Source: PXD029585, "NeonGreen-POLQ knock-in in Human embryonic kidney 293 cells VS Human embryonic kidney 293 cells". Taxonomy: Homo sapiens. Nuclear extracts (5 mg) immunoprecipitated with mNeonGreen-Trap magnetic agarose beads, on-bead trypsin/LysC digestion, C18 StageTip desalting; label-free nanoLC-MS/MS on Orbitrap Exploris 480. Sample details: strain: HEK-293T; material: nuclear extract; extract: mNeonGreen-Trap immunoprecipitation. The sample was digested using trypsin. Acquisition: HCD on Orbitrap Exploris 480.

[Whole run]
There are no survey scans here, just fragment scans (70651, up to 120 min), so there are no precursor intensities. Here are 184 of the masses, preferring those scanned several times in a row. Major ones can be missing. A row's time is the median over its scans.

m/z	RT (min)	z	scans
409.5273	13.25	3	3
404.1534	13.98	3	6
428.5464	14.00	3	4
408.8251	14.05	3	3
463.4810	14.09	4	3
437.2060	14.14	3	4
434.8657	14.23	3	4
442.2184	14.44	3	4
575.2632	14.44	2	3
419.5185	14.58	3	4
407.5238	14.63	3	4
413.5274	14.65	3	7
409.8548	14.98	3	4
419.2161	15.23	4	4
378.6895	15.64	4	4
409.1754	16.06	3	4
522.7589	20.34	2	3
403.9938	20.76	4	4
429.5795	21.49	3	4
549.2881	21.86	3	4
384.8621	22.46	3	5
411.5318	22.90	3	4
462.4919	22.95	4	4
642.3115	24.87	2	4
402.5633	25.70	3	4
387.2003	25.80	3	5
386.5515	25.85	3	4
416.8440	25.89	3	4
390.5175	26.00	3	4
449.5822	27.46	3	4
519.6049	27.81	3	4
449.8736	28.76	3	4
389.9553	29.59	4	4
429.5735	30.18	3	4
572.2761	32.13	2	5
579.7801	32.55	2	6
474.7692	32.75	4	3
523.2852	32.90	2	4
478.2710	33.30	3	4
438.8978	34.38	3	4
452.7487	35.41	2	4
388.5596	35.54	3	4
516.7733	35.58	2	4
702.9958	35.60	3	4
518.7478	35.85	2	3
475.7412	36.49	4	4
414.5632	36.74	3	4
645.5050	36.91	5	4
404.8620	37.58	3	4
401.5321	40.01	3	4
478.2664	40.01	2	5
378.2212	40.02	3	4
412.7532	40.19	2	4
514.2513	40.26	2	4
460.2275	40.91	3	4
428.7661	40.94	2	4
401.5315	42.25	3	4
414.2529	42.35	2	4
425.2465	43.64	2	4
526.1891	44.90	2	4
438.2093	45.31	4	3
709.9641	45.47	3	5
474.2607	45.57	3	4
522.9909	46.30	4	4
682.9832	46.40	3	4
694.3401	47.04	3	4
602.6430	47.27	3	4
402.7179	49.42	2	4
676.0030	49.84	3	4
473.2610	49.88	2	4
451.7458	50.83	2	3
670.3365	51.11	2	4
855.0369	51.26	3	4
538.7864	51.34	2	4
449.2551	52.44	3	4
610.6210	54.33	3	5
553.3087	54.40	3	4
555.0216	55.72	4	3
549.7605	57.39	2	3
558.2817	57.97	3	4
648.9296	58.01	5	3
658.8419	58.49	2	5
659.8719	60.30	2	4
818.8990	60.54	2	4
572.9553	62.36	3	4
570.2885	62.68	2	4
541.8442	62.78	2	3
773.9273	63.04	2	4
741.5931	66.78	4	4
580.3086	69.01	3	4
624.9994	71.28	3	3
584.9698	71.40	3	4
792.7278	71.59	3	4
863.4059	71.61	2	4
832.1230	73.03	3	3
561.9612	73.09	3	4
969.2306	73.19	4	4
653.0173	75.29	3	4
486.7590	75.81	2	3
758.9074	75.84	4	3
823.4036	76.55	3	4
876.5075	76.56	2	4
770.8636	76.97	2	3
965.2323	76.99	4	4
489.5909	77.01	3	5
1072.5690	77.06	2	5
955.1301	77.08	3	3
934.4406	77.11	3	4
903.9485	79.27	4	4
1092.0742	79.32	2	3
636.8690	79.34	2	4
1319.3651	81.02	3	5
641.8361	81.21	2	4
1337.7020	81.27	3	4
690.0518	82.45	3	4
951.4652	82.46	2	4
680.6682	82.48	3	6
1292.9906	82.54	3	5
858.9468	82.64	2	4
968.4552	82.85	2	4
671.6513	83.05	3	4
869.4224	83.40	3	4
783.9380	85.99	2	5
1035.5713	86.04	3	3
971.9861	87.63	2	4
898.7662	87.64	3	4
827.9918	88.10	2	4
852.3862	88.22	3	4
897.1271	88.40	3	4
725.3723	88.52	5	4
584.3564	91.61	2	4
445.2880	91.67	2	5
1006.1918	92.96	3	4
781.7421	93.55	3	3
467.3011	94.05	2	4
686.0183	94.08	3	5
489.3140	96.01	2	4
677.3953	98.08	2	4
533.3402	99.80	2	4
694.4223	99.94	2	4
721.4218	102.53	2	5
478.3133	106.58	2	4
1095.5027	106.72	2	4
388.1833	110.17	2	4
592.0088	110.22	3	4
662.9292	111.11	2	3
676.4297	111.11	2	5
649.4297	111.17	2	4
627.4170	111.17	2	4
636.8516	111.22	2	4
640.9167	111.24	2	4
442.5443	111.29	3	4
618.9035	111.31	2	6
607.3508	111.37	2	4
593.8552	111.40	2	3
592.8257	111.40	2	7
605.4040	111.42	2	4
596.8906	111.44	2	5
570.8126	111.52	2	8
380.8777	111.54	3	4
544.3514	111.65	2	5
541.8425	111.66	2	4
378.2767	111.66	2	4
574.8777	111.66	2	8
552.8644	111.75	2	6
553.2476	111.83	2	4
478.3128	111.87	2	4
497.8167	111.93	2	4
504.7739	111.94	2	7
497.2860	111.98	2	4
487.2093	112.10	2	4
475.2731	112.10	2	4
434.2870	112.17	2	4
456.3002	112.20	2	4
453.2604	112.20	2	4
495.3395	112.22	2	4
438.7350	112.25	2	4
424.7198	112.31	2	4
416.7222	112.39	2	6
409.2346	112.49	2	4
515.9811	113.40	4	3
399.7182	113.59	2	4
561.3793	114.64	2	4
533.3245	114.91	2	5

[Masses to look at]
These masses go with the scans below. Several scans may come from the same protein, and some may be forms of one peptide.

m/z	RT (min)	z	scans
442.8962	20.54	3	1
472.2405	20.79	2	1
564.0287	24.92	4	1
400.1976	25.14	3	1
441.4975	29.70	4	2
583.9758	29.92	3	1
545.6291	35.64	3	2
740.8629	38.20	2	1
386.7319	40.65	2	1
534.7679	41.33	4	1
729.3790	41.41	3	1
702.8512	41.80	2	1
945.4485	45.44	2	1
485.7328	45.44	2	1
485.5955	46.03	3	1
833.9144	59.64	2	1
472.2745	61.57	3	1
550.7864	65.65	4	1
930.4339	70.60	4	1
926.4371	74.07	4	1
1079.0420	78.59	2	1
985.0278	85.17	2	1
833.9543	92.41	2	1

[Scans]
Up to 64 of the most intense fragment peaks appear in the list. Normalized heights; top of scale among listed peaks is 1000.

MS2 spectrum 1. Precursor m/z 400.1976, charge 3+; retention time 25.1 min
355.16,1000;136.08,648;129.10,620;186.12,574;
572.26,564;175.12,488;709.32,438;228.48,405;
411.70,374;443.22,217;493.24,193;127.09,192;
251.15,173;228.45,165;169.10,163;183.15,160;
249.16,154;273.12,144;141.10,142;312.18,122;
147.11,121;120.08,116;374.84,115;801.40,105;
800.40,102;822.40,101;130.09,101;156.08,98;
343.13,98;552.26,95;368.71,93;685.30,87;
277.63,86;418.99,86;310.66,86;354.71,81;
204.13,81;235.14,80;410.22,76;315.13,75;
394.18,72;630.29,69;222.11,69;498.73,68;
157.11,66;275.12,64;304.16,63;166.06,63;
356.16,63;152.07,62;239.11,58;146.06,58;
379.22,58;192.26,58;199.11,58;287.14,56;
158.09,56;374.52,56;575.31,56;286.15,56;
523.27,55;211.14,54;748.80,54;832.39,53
Candidate peptides:
1) NVYLHEMHR | 99%
Peak identities: y1 (175.12), y2 (312.18), y3 (443.22), y3²⁺ (222.11), y4 (572.26), y5 (709.32), y5²⁺ (355.16), y6 (822.40), y6²⁺ (411.70), y7²⁺ (493.24), y1-NH3 (158.09), y4-H2O²⁺ (277.63), a2 (186.12), internal-LH (251.15), immonium Y (136.08)

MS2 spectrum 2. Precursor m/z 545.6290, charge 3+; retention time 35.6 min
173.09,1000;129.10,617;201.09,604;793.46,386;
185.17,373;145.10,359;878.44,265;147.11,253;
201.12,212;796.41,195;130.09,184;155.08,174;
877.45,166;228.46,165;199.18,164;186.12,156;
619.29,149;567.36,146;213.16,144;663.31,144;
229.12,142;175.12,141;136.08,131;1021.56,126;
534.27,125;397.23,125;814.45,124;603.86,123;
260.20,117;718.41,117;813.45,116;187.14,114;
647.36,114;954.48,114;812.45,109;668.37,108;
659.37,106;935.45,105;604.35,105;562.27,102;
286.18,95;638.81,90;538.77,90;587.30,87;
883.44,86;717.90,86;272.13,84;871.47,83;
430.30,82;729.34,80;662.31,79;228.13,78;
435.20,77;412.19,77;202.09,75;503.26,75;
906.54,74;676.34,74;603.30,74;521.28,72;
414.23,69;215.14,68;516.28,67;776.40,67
Candidate peptides:
1) AEVEGKDLPEHAVLK | 99%
Peak identities: y1 (147.11), y2 (260.20), y4 (430.30), y5 (567.36), y7 (793.46), y7²⁺ (397.23), y8 (906.54), y9 (1021.56), y12²⁺ (668.37), y13²⁺ (717.90), b2 (201.09), b7 (729.34), b11²⁺ (603.30), b12²⁺ (638.81), y1-H2O (129.10), y1-NH3 (130.09), y12-H2O²⁺ (659.37), a2 (173.09), internal-VEGK (414.23), internal-PEHA (435.20), internal-PEHAV (534.27), internal-PEHAVL (647.36), y13²⁺ M+1 (718.41)

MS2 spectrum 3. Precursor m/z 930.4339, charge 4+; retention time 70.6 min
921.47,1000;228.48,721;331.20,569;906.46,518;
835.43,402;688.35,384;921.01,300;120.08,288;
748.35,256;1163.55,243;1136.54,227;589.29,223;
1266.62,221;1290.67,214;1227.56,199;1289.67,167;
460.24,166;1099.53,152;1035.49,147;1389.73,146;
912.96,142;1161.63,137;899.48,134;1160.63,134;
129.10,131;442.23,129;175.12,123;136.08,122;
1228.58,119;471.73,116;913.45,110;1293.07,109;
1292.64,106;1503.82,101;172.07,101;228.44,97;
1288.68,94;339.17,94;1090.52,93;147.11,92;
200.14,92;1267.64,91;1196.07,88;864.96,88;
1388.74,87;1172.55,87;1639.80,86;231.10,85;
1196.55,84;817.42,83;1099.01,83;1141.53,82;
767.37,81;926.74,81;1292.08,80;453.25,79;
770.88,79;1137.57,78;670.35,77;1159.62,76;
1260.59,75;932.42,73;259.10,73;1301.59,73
Candidate peptides:
1) NGSFWRPPPLNPYLHGM[+15.9949]SEEQETEAFVEEPSK | 99%
Peak identities: y1 (147.11), y3 (331.20), y4 (460.24), y5 (589.29), y6 (688.35), y7 (835.43), y8 (906.46), y9 (1035.49), y10 (1136.54), b2 (172.07), b3 (259.10), b6 (748.35), b8²⁺ (471.73), b11 (1266.62), b19²⁺ (1099.01), b20²⁺ (1163.55), b21²⁺ (1227.56), b22²⁺ (1292.08), y1-H2O (129.10), y4-H2O (442.23), y6-H2O (670.35), y7-H2O (817.42), b19-NH3²⁺ (1090.52), internal-ET (231.10), immonium F (120.08), immonium Y (136.08)

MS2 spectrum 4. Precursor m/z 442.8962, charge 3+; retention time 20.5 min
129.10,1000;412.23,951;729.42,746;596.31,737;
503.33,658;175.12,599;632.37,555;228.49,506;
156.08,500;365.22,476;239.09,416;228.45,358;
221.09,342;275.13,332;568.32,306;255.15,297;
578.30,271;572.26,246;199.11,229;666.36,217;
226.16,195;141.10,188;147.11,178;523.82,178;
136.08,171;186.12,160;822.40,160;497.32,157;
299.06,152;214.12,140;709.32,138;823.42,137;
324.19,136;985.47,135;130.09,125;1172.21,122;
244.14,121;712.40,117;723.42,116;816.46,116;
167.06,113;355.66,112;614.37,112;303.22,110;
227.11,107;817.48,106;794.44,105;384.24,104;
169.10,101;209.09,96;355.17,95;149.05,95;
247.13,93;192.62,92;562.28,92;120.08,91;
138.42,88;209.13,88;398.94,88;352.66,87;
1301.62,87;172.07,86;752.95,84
Against scan 1, the neutral mass is about 128.10 Da heavier. The peaks in common include scan 1's y1, y4, y5, y5²⁺ and y6.
Candidate peptides:
1) KNVYLHEMHR | 90%
Peak identities: y1 (175.12), y4 (572.26), y5 (709.32), y5²⁺ (355.17), y6 (822.40), y7 (985.47), immonium Y (136.08)

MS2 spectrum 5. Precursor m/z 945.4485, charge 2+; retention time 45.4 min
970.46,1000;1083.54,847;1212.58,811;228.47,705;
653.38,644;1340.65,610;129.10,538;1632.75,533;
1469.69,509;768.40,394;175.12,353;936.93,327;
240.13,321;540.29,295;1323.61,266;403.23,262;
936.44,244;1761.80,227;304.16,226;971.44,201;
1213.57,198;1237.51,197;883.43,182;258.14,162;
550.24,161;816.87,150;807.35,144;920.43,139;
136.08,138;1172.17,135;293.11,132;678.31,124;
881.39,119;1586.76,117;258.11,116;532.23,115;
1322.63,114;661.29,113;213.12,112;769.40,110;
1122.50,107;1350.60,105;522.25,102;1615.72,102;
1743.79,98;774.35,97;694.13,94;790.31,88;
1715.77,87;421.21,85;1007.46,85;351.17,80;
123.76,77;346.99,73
Candidate peptides:
1) KEYEQELSDDLHVER | 99%
Peak identities: y1 (175.12), y2 (304.16), y3 (403.23), y4 (540.29), y5 (653.38), y6 (768.40), y7 (883.43), y8 (970.46), y9 (1083.54), y10 (1212.58), y11 (1340.65), y12 (1469.69), y13 (1632.75), y13²⁺ (816.87), y14 (1761.80), y14²⁺ (881.39), b2 (258.14), b3 (421.21), b5 (678.31), b6 (807.35), b7 (920.43), b8 (1007.46), b9 (1122.50), b10 (1237.51), b11 (1350.60), b13 (1586.76), b14 (1715.77), y11-H2O (1322.63), y11-NH3 (1323.61), y13-NH3 (1615.72), y14-H2O (1743.79), b2-H2O (240.13), b4-H2O (532.23), b5-NH3 (661.29), b6-NH3 (790.31), precursor-H2O²⁺ (936.44), precursor-NH3²⁺ (936.93), internal-EQ (258.11), internal-EY (293.11), immonium Y (136.08)

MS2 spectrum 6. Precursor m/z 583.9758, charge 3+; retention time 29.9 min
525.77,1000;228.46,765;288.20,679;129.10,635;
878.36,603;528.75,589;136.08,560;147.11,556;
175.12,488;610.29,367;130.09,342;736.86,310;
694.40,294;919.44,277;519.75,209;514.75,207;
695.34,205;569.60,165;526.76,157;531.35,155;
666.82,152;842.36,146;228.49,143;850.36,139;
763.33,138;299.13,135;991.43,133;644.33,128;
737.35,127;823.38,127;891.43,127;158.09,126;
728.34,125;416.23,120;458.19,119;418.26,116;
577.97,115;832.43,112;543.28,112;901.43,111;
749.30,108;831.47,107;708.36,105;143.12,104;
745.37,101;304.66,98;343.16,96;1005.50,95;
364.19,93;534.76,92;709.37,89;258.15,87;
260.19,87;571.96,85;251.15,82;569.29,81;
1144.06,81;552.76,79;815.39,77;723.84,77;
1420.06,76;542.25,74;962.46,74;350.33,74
Candidate peptides:
1) RTPSTTTSSHYLGTLK | 99%
Peak identities: y1 (147.11), y2 (260.19), y4 (418.26), y5 (531.35), y6 (694.40), y7 (831.47), y7²⁺ (416.23), b2 (258.15), b5 (543.28), b6 (644.33), b7 (745.37), b9 (919.44), b10²⁺ (528.75), b11²⁺ (610.29), b12²⁺ (666.82), b13²⁺ (695.34), y1-H2O (129.10), y1-NH3 (130.09), b7-H2O²⁺ (364.19), b8-NH3 (815.39), b9-H2O (901.43), b10-H2O²⁺ (519.75), b14-H2O²⁺ (736.86), b14-NH3²⁺ (737.35), precursor-H2O³⁺ (577.97), immonium Y (136.08)

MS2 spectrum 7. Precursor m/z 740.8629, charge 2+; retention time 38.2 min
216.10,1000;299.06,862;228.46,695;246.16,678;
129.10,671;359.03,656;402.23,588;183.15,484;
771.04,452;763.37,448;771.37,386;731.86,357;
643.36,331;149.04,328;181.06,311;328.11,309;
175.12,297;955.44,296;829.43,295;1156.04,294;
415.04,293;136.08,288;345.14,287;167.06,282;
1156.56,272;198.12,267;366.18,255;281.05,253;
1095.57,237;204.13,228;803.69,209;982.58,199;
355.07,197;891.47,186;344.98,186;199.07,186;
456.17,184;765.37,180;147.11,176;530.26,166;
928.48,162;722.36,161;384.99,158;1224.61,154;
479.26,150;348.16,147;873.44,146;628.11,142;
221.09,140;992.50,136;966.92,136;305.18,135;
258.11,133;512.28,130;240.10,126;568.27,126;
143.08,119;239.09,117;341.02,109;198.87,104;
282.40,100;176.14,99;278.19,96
Candidate peptides:
1) QQEGFKGTFPDAR | 90%
Peak identities: y1 (175.12), y2 (246.16), y7 (763.37), y8 (891.47), y10 (1095.57), y11 (1224.61), b2-NH3 (240.10), precursor-H2O²⁺ (731.86)

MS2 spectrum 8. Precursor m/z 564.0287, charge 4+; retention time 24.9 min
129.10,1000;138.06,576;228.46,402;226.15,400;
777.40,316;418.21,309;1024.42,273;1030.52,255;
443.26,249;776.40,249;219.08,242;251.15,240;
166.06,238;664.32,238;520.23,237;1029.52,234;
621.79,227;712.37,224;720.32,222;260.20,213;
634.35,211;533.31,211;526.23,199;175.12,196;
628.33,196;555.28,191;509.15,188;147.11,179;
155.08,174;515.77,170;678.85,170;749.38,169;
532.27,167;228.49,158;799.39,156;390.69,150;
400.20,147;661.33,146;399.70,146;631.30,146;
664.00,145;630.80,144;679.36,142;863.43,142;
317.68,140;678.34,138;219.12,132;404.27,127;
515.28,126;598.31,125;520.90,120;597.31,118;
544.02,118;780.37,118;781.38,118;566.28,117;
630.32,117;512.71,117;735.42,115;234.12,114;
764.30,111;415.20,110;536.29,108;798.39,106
Candidate peptides:
1) QDGPM[+15.9949]PKPHSVSLNDTETRK | 90%
Peak identities: y1 (147.11), y3 (404.27), y4 (533.31), y5 (634.35), y5²⁺ (317.68), y6 (749.38), y7 (863.43), y9²⁺ (532.27), y1-H2O (129.10), b12-NH3²⁺ (630.80), b12-NH3²⁺ M+1 (631.30)

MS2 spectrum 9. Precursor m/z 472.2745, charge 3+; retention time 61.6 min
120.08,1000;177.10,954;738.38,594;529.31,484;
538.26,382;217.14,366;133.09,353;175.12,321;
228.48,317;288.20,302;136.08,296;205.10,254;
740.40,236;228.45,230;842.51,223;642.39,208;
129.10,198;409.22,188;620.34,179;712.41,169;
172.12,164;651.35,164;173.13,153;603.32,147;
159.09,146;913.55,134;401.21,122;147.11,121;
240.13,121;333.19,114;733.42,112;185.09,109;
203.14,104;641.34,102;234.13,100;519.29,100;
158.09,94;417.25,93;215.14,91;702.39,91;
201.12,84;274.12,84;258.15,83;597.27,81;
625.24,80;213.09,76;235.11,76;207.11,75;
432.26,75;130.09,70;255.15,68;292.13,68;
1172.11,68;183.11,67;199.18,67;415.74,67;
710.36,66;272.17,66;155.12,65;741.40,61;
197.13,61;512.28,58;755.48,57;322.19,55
Candidate peptides:
1) MLGSLASIIPERK | 99%
Peak identities: y1 (147.11), y3 (432.26), y4 (529.31), y5 (642.39), y6 (755.48), y7 (842.51), y8 (913.55), y1-H2O (129.10), y1-NH3 (130.09), y4-NH3 (512.28), a2 (217.14)

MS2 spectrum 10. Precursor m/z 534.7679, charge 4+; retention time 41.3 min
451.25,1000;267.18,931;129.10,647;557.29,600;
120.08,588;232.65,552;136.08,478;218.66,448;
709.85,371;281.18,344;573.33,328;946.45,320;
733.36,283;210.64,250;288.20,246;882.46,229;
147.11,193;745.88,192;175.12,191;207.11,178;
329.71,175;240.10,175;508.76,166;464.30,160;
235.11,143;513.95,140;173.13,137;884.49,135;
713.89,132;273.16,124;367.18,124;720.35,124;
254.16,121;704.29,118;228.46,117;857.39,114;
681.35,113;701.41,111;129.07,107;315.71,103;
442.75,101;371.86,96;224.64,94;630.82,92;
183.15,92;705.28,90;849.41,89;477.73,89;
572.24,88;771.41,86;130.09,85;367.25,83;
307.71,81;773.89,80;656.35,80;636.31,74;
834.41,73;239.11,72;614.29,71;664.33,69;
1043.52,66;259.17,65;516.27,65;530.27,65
Candidate peptides:
1) QQEGFKGTFPDAREQEIR | 99%
Peak identities: y1 (175.12), y2 (288.20), y7²⁺ (451.25), y8²⁺ (508.76), y9²⁺ (557.29), y9³⁺ (371.86), y10²⁺ (630.82), y11²⁺ (681.35), y12²⁺ (709.85), y13²⁺ (773.89), y13³⁺ (516.27), b2-H2O (239.11), b2-NH3 (240.10), b5-H2O (572.24), precursor-H2O⁴⁺ (530.27), immonium F (120.08)
Likely interfering peptide: LPRPPPPEM[+15.9949]PESLK, 3+, precursor 535.29. Ions: y1 (147.11), b3 (367.25), b4 (464.30), y5 (573.33), y7 (849.41), y8 (946.45)

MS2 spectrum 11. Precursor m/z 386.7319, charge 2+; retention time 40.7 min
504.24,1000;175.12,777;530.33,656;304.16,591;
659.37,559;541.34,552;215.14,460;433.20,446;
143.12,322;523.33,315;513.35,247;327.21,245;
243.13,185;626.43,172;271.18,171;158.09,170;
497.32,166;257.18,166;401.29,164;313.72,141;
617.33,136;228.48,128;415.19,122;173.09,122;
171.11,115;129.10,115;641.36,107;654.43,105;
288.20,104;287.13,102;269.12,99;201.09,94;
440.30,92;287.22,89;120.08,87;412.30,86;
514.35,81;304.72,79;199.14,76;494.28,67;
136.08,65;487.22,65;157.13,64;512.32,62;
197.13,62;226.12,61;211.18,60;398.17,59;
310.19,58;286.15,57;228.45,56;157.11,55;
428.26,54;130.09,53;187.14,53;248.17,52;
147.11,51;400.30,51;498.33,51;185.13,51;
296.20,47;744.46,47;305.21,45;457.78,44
Candidate peptides: not identified
A peptide near this m/z would explain some peaks: GIRLTIAEER, 3+, precursor 386.56. Ions: b2 (171.11), y1 (175.12), y2 (304.16), b3 (327.21), y3 (433.20), b4 (440.30), y4 (504.24), b5 (541.34), y5 (617.33), b6 (654.43)

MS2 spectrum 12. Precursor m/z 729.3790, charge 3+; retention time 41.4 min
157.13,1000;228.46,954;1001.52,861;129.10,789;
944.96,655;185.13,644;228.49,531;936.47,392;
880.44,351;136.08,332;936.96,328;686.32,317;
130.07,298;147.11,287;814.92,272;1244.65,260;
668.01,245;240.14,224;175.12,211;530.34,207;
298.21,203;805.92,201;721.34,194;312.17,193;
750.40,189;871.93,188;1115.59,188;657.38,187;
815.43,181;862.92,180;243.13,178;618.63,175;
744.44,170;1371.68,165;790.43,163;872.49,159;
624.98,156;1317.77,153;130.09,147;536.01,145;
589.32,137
Candidate peptides:
1) ALIEMEKQQQDQVDRNIK | 99%
Peak identities: y1 (147.11), y4 (530.34), y6 (744.44), y7 (872.49), y9 (1115.59), y11 (1371.68), y12²⁺ (750.40), y13²⁺ (814.92), y14²⁺ (880.44), y15²⁺ (944.96), y16²⁺ (1001.52), y16³⁺ (668.01), b2 (185.13), b3 (298.21), b7 (815.43), y1-H2O (129.10), y1-NH3 (130.09), y13-H2O²⁺ (805.92), y14-NH3²⁺ (871.93), a2 (157.13), internal-IE (243.13)

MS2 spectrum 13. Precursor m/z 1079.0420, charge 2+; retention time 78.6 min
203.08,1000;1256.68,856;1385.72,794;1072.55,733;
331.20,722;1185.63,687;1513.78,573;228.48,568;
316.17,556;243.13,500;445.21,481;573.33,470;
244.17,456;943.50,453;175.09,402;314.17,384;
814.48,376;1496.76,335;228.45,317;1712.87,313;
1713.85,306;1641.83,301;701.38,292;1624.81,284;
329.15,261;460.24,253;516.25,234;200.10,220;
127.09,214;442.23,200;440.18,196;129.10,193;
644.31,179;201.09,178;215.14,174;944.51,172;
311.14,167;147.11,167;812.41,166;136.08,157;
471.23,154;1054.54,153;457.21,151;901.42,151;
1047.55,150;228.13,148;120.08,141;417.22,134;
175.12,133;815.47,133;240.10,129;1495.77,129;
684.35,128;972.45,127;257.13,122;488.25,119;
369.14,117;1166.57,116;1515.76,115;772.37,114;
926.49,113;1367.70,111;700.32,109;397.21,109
Candidate peptides:
1) AMLEAQQEALEELQLESPK | 99%
Peak identities: y1 (147.11), y2 (244.17), y3 (331.20), y4 (460.24), y5 (573.33), y6 (701.38), y9 (1072.55), y10 (1185.63), y11 (1256.68), y12 (1385.72), y13 (1513.78), y14 (1641.83), y15 (1712.87), b2 (203.08), b3 (316.17), b4 (445.21), b5 (516.25), b6 (644.31), b7 (772.37), b8 (901.42), b9 (972.45), y1-H2O (129.10), y3-NH3 (314.17), y4-H2O (442.23), y8-NH3 (926.49), y9-H2O (1054.54), y12-H2O (1367.70), y13-H2O (1495.77), y13-NH3 (1496.76), y14-NH3 (1624.81), y14-H2O²⁺ (812.41), a2 (175.09), a4 (417.22), a5 (488.25), internal-AQ (200.10), internal-EA (201.09), internal-LE-CO (215.14), internal-LE (243.13), internal-QQ (257.13), internal-EAQ-H2O (311.14), internal-EAQ (329.15), internal-EAQQ (457.21)

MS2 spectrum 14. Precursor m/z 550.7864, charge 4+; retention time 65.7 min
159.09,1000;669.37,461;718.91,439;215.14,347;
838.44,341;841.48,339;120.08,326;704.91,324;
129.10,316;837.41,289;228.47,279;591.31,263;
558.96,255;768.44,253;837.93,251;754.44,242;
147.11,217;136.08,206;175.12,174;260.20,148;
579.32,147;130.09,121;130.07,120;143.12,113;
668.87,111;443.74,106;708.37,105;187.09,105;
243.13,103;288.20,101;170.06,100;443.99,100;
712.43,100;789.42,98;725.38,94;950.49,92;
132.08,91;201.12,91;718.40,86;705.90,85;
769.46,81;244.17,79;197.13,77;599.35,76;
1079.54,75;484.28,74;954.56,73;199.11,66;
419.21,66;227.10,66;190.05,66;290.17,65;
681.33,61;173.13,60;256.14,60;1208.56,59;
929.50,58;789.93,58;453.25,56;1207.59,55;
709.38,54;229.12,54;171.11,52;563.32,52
Candidate peptides:
1) ELWPPEKLQEIEEFKER | 99%
Peak identities: y1 (175.12), y4 (579.32), y4²⁺ (290.17), y5 (708.37), y6 (837.41), y6²⁺ (419.21), y7 (950.49), y8 (1079.54), y9 (1207.59), y12²⁺ (789.42), y13²⁺ (837.93), y13³⁺ (558.96), y14³⁺ (591.31), y14⁴⁺ (443.74), b2 (243.13), a2 (215.14), internal-PEKLQE (725.38), immonium F (120.08), immonium W (159.09), y14⁴⁺ M+1 (443.99), y13²⁺ M+1 (838.44)

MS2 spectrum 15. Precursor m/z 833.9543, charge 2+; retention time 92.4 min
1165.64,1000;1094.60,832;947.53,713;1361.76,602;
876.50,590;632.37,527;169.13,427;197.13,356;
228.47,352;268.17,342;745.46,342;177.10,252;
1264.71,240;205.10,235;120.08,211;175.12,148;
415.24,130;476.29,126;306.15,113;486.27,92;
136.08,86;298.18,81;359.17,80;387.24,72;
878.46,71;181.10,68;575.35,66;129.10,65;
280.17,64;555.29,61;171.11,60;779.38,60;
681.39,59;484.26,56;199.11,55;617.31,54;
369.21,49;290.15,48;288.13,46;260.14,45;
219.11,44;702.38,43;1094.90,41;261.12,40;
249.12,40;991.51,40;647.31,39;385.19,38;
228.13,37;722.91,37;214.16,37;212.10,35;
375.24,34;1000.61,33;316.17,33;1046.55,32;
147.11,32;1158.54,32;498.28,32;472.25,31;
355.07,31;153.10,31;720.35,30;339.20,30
Candidate peptides:
1) GFTPVAFAMLGVTTVR | 99%
Peak identities: y1 (175.12), y3 (375.24), y4 (476.29), y5 (575.35), y6 (632.37), y7 (745.46), y8 (876.50), y9 (947.53), y10 (1094.60), y11 (1165.64), y12 (1264.71), y13 (1361.76), y13²⁺ (681.39), b2 (205.10), b3 (306.15), y14-H2O²⁺ (722.91), b3-H2O (288.13), b4-H2O (385.19), b5-H2O (484.26), b6-H2O (555.29), a2 (177.10), internal-PV-CO (169.13), internal-VA (171.11), internal-TP-H2O (181.10), internal-PV (197.13), internal-TP (199.11), internal-AF (219.11), internal-FT (249.12), internal-PVA (268.17), internal-TPV-H2O (280.17), internal-AFA (290.15), internal-TPV (298.18), internal-AML (316.17), internal-TPVA (369.21), internal-PVAF (415.24), internal-PVAFA (486.27), internal-PVAFAM (617.31), immonium F (120.08)

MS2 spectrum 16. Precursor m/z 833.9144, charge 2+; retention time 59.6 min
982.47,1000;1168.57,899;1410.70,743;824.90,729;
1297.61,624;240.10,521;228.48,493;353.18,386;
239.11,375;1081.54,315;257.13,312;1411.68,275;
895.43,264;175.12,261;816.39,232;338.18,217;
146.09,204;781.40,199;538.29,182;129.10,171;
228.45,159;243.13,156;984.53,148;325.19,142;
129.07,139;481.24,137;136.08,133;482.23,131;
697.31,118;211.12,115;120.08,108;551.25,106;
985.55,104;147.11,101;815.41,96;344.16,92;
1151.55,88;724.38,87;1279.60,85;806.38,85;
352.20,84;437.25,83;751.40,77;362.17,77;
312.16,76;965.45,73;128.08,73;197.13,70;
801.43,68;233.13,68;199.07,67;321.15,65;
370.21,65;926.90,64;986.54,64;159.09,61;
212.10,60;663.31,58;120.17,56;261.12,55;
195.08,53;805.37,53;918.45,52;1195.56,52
Candidate peptides:
1) QQLESVSNGWTVYR | 99%
Peak identities: y1 (175.12), y2 (338.18), y3 (437.25), y4 (538.29), y5 (724.38), y6 (781.40), y7 (895.43), y8 (982.47), y9 (1081.54), y10 (1168.57), y11 (1297.61), y12 (1410.70), b2 (257.13), b3 (370.21), y2-NH3 (321.15), y8-NH3 (965.45), y10-NH3 (1151.55), y11-H2O (1279.60), b2-H2O (239.11), b2-NH3 (240.10), b3-H2O (352.20), b3-NH3 (353.18), b4-H2O (481.24), b4-NH3 (482.23), precursor-H2O²⁺ (824.90), internal-LE (243.13), immonium Y (136.08), immonium W (159.09)

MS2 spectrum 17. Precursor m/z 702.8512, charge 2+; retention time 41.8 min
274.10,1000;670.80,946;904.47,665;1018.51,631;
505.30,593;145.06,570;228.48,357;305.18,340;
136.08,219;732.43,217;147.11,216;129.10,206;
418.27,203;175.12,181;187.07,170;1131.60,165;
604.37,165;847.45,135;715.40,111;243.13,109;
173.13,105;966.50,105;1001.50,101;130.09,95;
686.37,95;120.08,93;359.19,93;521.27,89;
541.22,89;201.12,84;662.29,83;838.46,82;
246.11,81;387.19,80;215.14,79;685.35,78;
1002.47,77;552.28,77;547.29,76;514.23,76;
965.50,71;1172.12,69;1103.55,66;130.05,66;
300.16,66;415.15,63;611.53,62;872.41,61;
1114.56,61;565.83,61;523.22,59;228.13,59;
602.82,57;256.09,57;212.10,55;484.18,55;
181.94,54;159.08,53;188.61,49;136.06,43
Candidate peptides:
1) SGELNGDQVSLGTK | 99%
Peak identities: y1 (147.11), y3 (305.18), y4 (418.27), y5 (505.30), y6 (604.37), y7 (732.43), y8 (847.45), y9 (904.47), y10 (1018.51), y11 (1131.60), b2 (145.06), b3 (274.10), b4 (387.19), y1-H2O (129.10), y1-NH3 (130.09), y7-NH3 (715.40), y10-NH3 (1001.50), y11-NH3 (1114.56), b3-H2O (256.09), b6-NH3 (541.22), a3 (246.11), a4 (359.19), internal-GT (159.08), internal-SL-CO (173.13), internal-GE (187.07), internal-SL (201.12), internal-EL-CO (215.14), internal-LN (228.13), internal-EL (243.13), internal-GEL (300.16)

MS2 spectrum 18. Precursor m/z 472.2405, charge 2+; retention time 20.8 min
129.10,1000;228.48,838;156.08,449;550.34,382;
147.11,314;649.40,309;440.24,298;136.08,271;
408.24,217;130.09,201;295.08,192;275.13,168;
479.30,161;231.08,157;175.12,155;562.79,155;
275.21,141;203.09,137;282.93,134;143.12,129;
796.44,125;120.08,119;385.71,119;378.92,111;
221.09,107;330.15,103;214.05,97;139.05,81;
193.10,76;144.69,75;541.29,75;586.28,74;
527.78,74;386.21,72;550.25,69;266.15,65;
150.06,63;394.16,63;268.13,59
Candidate peptides:
1) M[+15.9949]M[+15.9949]VAGFKK | 99%
Peak identities: y1 (147.11), y2 (275.21), y4 (479.30), y5 (550.34), y6 (649.40), y7 (796.44), b2 (295.08), y1-H2O (129.10), y1-NH3 (130.09), b2-CH4SO (231.08), b3-CH4SO (330.15), precursor-CH4SO²⁺ (440.24), immonium F (120.08)

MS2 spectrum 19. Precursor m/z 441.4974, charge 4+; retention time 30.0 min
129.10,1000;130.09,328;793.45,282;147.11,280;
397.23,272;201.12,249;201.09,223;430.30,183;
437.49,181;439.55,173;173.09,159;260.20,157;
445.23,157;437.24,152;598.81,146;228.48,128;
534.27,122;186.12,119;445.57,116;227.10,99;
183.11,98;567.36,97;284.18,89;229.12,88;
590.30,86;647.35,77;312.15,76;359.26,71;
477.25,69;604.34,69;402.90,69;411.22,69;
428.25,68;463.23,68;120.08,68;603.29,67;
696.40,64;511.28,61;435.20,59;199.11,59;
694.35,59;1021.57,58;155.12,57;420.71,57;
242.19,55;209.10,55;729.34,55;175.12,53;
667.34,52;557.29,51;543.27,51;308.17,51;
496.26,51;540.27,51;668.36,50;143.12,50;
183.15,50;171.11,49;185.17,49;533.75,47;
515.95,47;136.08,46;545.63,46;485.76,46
Relative to scan 2, the neutral mass is about 128.10 Da heavier. The peaks in common include scan 2's y1, y2, y4, y5, y7, y7²⁺, y9 and y12²⁺. Shifted by that mass, divided by the ion's charge: that scan's b11²⁺ to 667.34 (b12²⁺ here).
Candidate peptides:
1) KAEVEGKDLPEHAVLK | 99%
Peak identities: y1 (147.11), y2 (260.20), y3 (359.26), y4 (430.30), y5 (567.36), y5²⁺ (284.18), y6 (696.40), y7 (793.45), y7²⁺ (397.23), y9 (1021.57), y9²⁺ (511.28), y11³⁺ (402.90), y12²⁺ (668.36), y15³⁺ (545.63), b4 (428.25), b5 (557.29), b9²⁺ (485.76), b11²⁺ (598.81), b12²⁺ (667.34), b12³⁺ (445.23), y1-H2O (129.10), y1-NH3 (130.09), y2-H2O (242.19), b2-NH3 (183.11), b3-NH3 (312.15), b4-NH3 (411.22), b5-NH3 (540.27), b8-NH3²⁺ (420.71), b9-NH3²⁺ (477.25), b11-NH3²⁺ (590.30), b13-NH3²⁺ (694.35), precursor-NH3⁴⁺ (437.24), internal-AV-CO (143.12), internal-AV (171.11), internal-AE-CO (173.09), internal-GK (186.12), internal-PE-CO (199.11), internal-AE (201.09), internal-EV-CO (201.12), internal-HA (209.10), internal-PE (227.10), internal-EV (229.12), internal-HAV (308.17), internal-PEHA (435.20), internal-PEHAV (534.27), internal-PEHAVL (647.35), precursor-NH3⁴⁺ M+1 (437.49)

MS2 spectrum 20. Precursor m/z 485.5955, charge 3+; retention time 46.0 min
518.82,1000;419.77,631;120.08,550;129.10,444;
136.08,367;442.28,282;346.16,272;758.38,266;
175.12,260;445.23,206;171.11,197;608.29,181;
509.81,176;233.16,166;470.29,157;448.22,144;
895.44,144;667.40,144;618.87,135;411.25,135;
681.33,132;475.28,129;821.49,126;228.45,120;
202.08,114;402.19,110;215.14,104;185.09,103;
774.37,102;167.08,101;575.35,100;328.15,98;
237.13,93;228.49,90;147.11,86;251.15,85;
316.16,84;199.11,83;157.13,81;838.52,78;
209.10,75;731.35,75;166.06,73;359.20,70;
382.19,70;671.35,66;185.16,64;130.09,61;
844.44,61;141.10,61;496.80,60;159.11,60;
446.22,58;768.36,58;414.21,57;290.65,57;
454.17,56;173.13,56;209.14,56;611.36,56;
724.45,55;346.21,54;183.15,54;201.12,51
Candidate peptides:
1) IFSVIHSNDPVAR | 90%
Peak identities: y1 (175.12), y4 (442.28), y6 (671.35), y7 (758.38), y8 (895.44), a2 (233.16), internal-HSND (454.17), immonium F (120.08)
Likely interfering peptide: AHHVYPSLPTPLLRPSR, 4+, precursor 486.03. Ions: b2 (209.10), b3 (346.16), y3 (359.20), b4 (445.23), b5 (608.29)

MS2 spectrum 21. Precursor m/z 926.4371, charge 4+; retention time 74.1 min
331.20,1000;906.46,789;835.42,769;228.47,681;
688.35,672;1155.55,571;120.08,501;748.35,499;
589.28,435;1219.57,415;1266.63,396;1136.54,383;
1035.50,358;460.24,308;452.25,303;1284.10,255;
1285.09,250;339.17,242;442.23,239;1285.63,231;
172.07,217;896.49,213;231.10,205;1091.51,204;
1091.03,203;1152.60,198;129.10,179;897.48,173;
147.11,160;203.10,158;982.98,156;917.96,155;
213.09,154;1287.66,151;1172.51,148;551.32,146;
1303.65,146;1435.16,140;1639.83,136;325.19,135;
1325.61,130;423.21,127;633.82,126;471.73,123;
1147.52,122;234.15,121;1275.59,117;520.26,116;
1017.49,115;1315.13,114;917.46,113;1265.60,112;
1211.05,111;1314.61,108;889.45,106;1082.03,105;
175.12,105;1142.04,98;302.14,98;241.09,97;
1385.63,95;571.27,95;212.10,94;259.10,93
Compared with scan 3, this peptide measures about 15.99 Da lighter. The peaks in common include that scan's y3, y4, y5, y6, y7, y8, y9 and y10. Moved by the same mass, divided by the ion's charge: that scan's b19²⁺ to 1091.03, b20²⁺ to 1155.55, b21²⁺ to 1219.57, b22²⁺ to 1284.10.
Candidate peptides:
1) NGSFWRPPPLNPYLHGMSEEQETEAFVEEPSK | 99%
Peak identities: y1 (147.11), y2 (234.15), y3 (331.20), y4 (460.24), y5 (589.28), y6 (688.35), y7 (835.42), y8 (906.46), y9 (1035.50), y10 (1136.54), y11 (1265.60), b2 (172.07), b3 (259.10), b6 (748.35), b7²⁺ (423.21), b8²⁺ (471.73), b9²⁺ (520.26), b10 (1152.60), b11 (1266.63), b11²⁺ (633.82), b14 (1639.83), b16²⁺ (917.46), b17²⁺ (982.98), b19²⁺ (1091.03), b20²⁺ (1155.55), b21²⁺ (1219.57), b22²⁺ (1284.10), y1-H2O (129.10), y4-H2O (442.23), y5-H2O (571.27), y9-H2O (1017.49), b3-H2O (241.09), b19-H2O²⁺ (1082.03), b21-NH3²⁺ (1211.05), b22-NH3²⁺ (1275.59), b23-H2O²⁺ (1325.61), internal-ET-CO (203.10), internal-NP (212.10), internal-ET-H2O (213.09), internal-ET (231.10), internal-TEA (302.14), internal-PLN (325.19), immonium F (120.08), b16²⁺ M+1 (917.96)

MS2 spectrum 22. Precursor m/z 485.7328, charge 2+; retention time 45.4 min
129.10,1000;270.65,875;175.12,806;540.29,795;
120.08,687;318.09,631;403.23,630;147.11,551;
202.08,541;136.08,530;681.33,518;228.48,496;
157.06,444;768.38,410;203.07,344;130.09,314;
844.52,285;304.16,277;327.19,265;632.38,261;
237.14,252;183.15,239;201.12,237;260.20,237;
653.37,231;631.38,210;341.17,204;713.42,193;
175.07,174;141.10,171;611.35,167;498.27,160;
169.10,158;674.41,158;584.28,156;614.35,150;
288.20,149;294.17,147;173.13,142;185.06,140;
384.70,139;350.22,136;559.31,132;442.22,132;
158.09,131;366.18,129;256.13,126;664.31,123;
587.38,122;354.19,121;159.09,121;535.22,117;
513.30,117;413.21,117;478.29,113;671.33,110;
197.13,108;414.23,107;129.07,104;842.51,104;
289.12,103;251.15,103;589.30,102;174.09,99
Relative to scan 5, this peptide measures about 919.43 Da lighter. Recurring here: scan 5's y1, y2, y3, y4 and y5. Shifted by that mass: scan 5's b9 to 203.07 (b2 here).
Candidate peptides:
1) SDDLHVER | 99%
Peak identities: y1 (175.12), y2 (304.16), y3 (403.23), y4 (540.29), y4²⁺ (270.65), y5 (653.37), y5²⁺ (327.19), y6²⁺ (384.70), y7²⁺ (442.22), b2 (203.07), b3 (318.09), y1-NH3 (158.09), b2-H2O (185.06), a2 (175.07), internal-LHV (350.22), internal-DLH (366.18)

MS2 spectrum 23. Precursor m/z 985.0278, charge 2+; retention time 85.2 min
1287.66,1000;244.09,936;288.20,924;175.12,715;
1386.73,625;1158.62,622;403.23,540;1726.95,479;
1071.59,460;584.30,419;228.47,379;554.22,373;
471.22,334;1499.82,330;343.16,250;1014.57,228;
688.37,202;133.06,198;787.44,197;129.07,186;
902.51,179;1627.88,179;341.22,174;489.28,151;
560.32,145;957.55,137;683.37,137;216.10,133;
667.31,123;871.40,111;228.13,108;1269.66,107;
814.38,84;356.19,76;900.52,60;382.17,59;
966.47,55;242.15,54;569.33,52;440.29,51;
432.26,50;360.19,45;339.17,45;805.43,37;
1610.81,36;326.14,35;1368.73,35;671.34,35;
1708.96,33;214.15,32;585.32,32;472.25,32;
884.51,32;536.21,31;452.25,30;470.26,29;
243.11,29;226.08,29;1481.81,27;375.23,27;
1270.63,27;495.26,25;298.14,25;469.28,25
Candidate peptides: not identified

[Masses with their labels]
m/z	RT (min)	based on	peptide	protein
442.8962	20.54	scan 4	KNVYLHEMHR	MAP9
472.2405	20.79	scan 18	M[+15.9949]M[+15.9949]VAGFKK	HNRNPU
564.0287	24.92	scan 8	QDGPM[+15.9949]PKPHSVSLNDTETRK	VAPA
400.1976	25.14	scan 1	NVYLHEMHR	MAP9
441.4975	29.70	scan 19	KAEVEGKDLPEHAVLK	HNRNPU
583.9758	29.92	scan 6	RTPSTTTSSHYLGTLK	MAP9
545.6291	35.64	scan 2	AEVEGKDLPEHAVLK	HNRNPU
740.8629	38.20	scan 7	QQEGFKGTFPDAR	NONO
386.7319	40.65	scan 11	unassigned	-
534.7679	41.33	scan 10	QQEGFKGTFPDAREQEIR	NONO
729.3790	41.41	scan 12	ALIEMEKQQQDQVDRNIK	NONO
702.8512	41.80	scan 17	SGELNGDQVSLGTK	CUSTOS
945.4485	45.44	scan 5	KEYEQELSDDLHVER	MRPL55
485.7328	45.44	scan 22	SDDLHVER	MRPL55
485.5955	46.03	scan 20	IFSVIHSNDPVAR	INTS7
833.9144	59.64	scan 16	QQLESVSNGWTVYR	INTS7
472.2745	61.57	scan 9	MLGSLASIIPERK	INTS7
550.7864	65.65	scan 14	ELWPPEKLQEIEEFKER	PET100
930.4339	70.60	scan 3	NGSFWRPPPLNPYLHGM[+15.9949]SEEQETEAFVEEPSK	U2SURP
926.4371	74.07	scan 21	NGSFWRPPPLNPYLHGMSEEQETEAFVEEPSK	U2SURP
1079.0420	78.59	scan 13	AMLEAQQEALEELQLESPK	MRPL40
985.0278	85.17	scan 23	unassigned	-
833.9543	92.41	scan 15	GFTPVAFAMLGVTTVR	RHBDD2

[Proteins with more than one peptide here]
- Scans 1, 4 and 6: 3 peptides of Microtubule-associated protein 9 (MAP9, Q49MG5). These scans cover residues 389-404 and 436-445 of its 647 residues.
- Scans 2, 18 and 19: 3 peptides of Heterogeneous nuclear ribonucleoprotein U (HNRNPU, Q00839). These scans cover residues 537-544 and 620-635 of its 825 residues.
- Scans 5 and 22: 2 peptides of Large ribosomal subunit protein mL55 (MRPL55, Q7Z7F7). These scans cover residues 104-118 of its 128 residues.
- Scans 7, 10 and 12: 3 peptides of Non-POU domain-containing octamer-binding protein (NONO, Q15233). These scans cover residues 273-290 and 366-383 of its 471 residues.
- Scans 9, 16 and 20: 3 peptides of Integrator complex subunit 7 (INTS7, Q9NVH2). These scans cover residues 107-119, 125-137 and 515-528 of its 962 residues.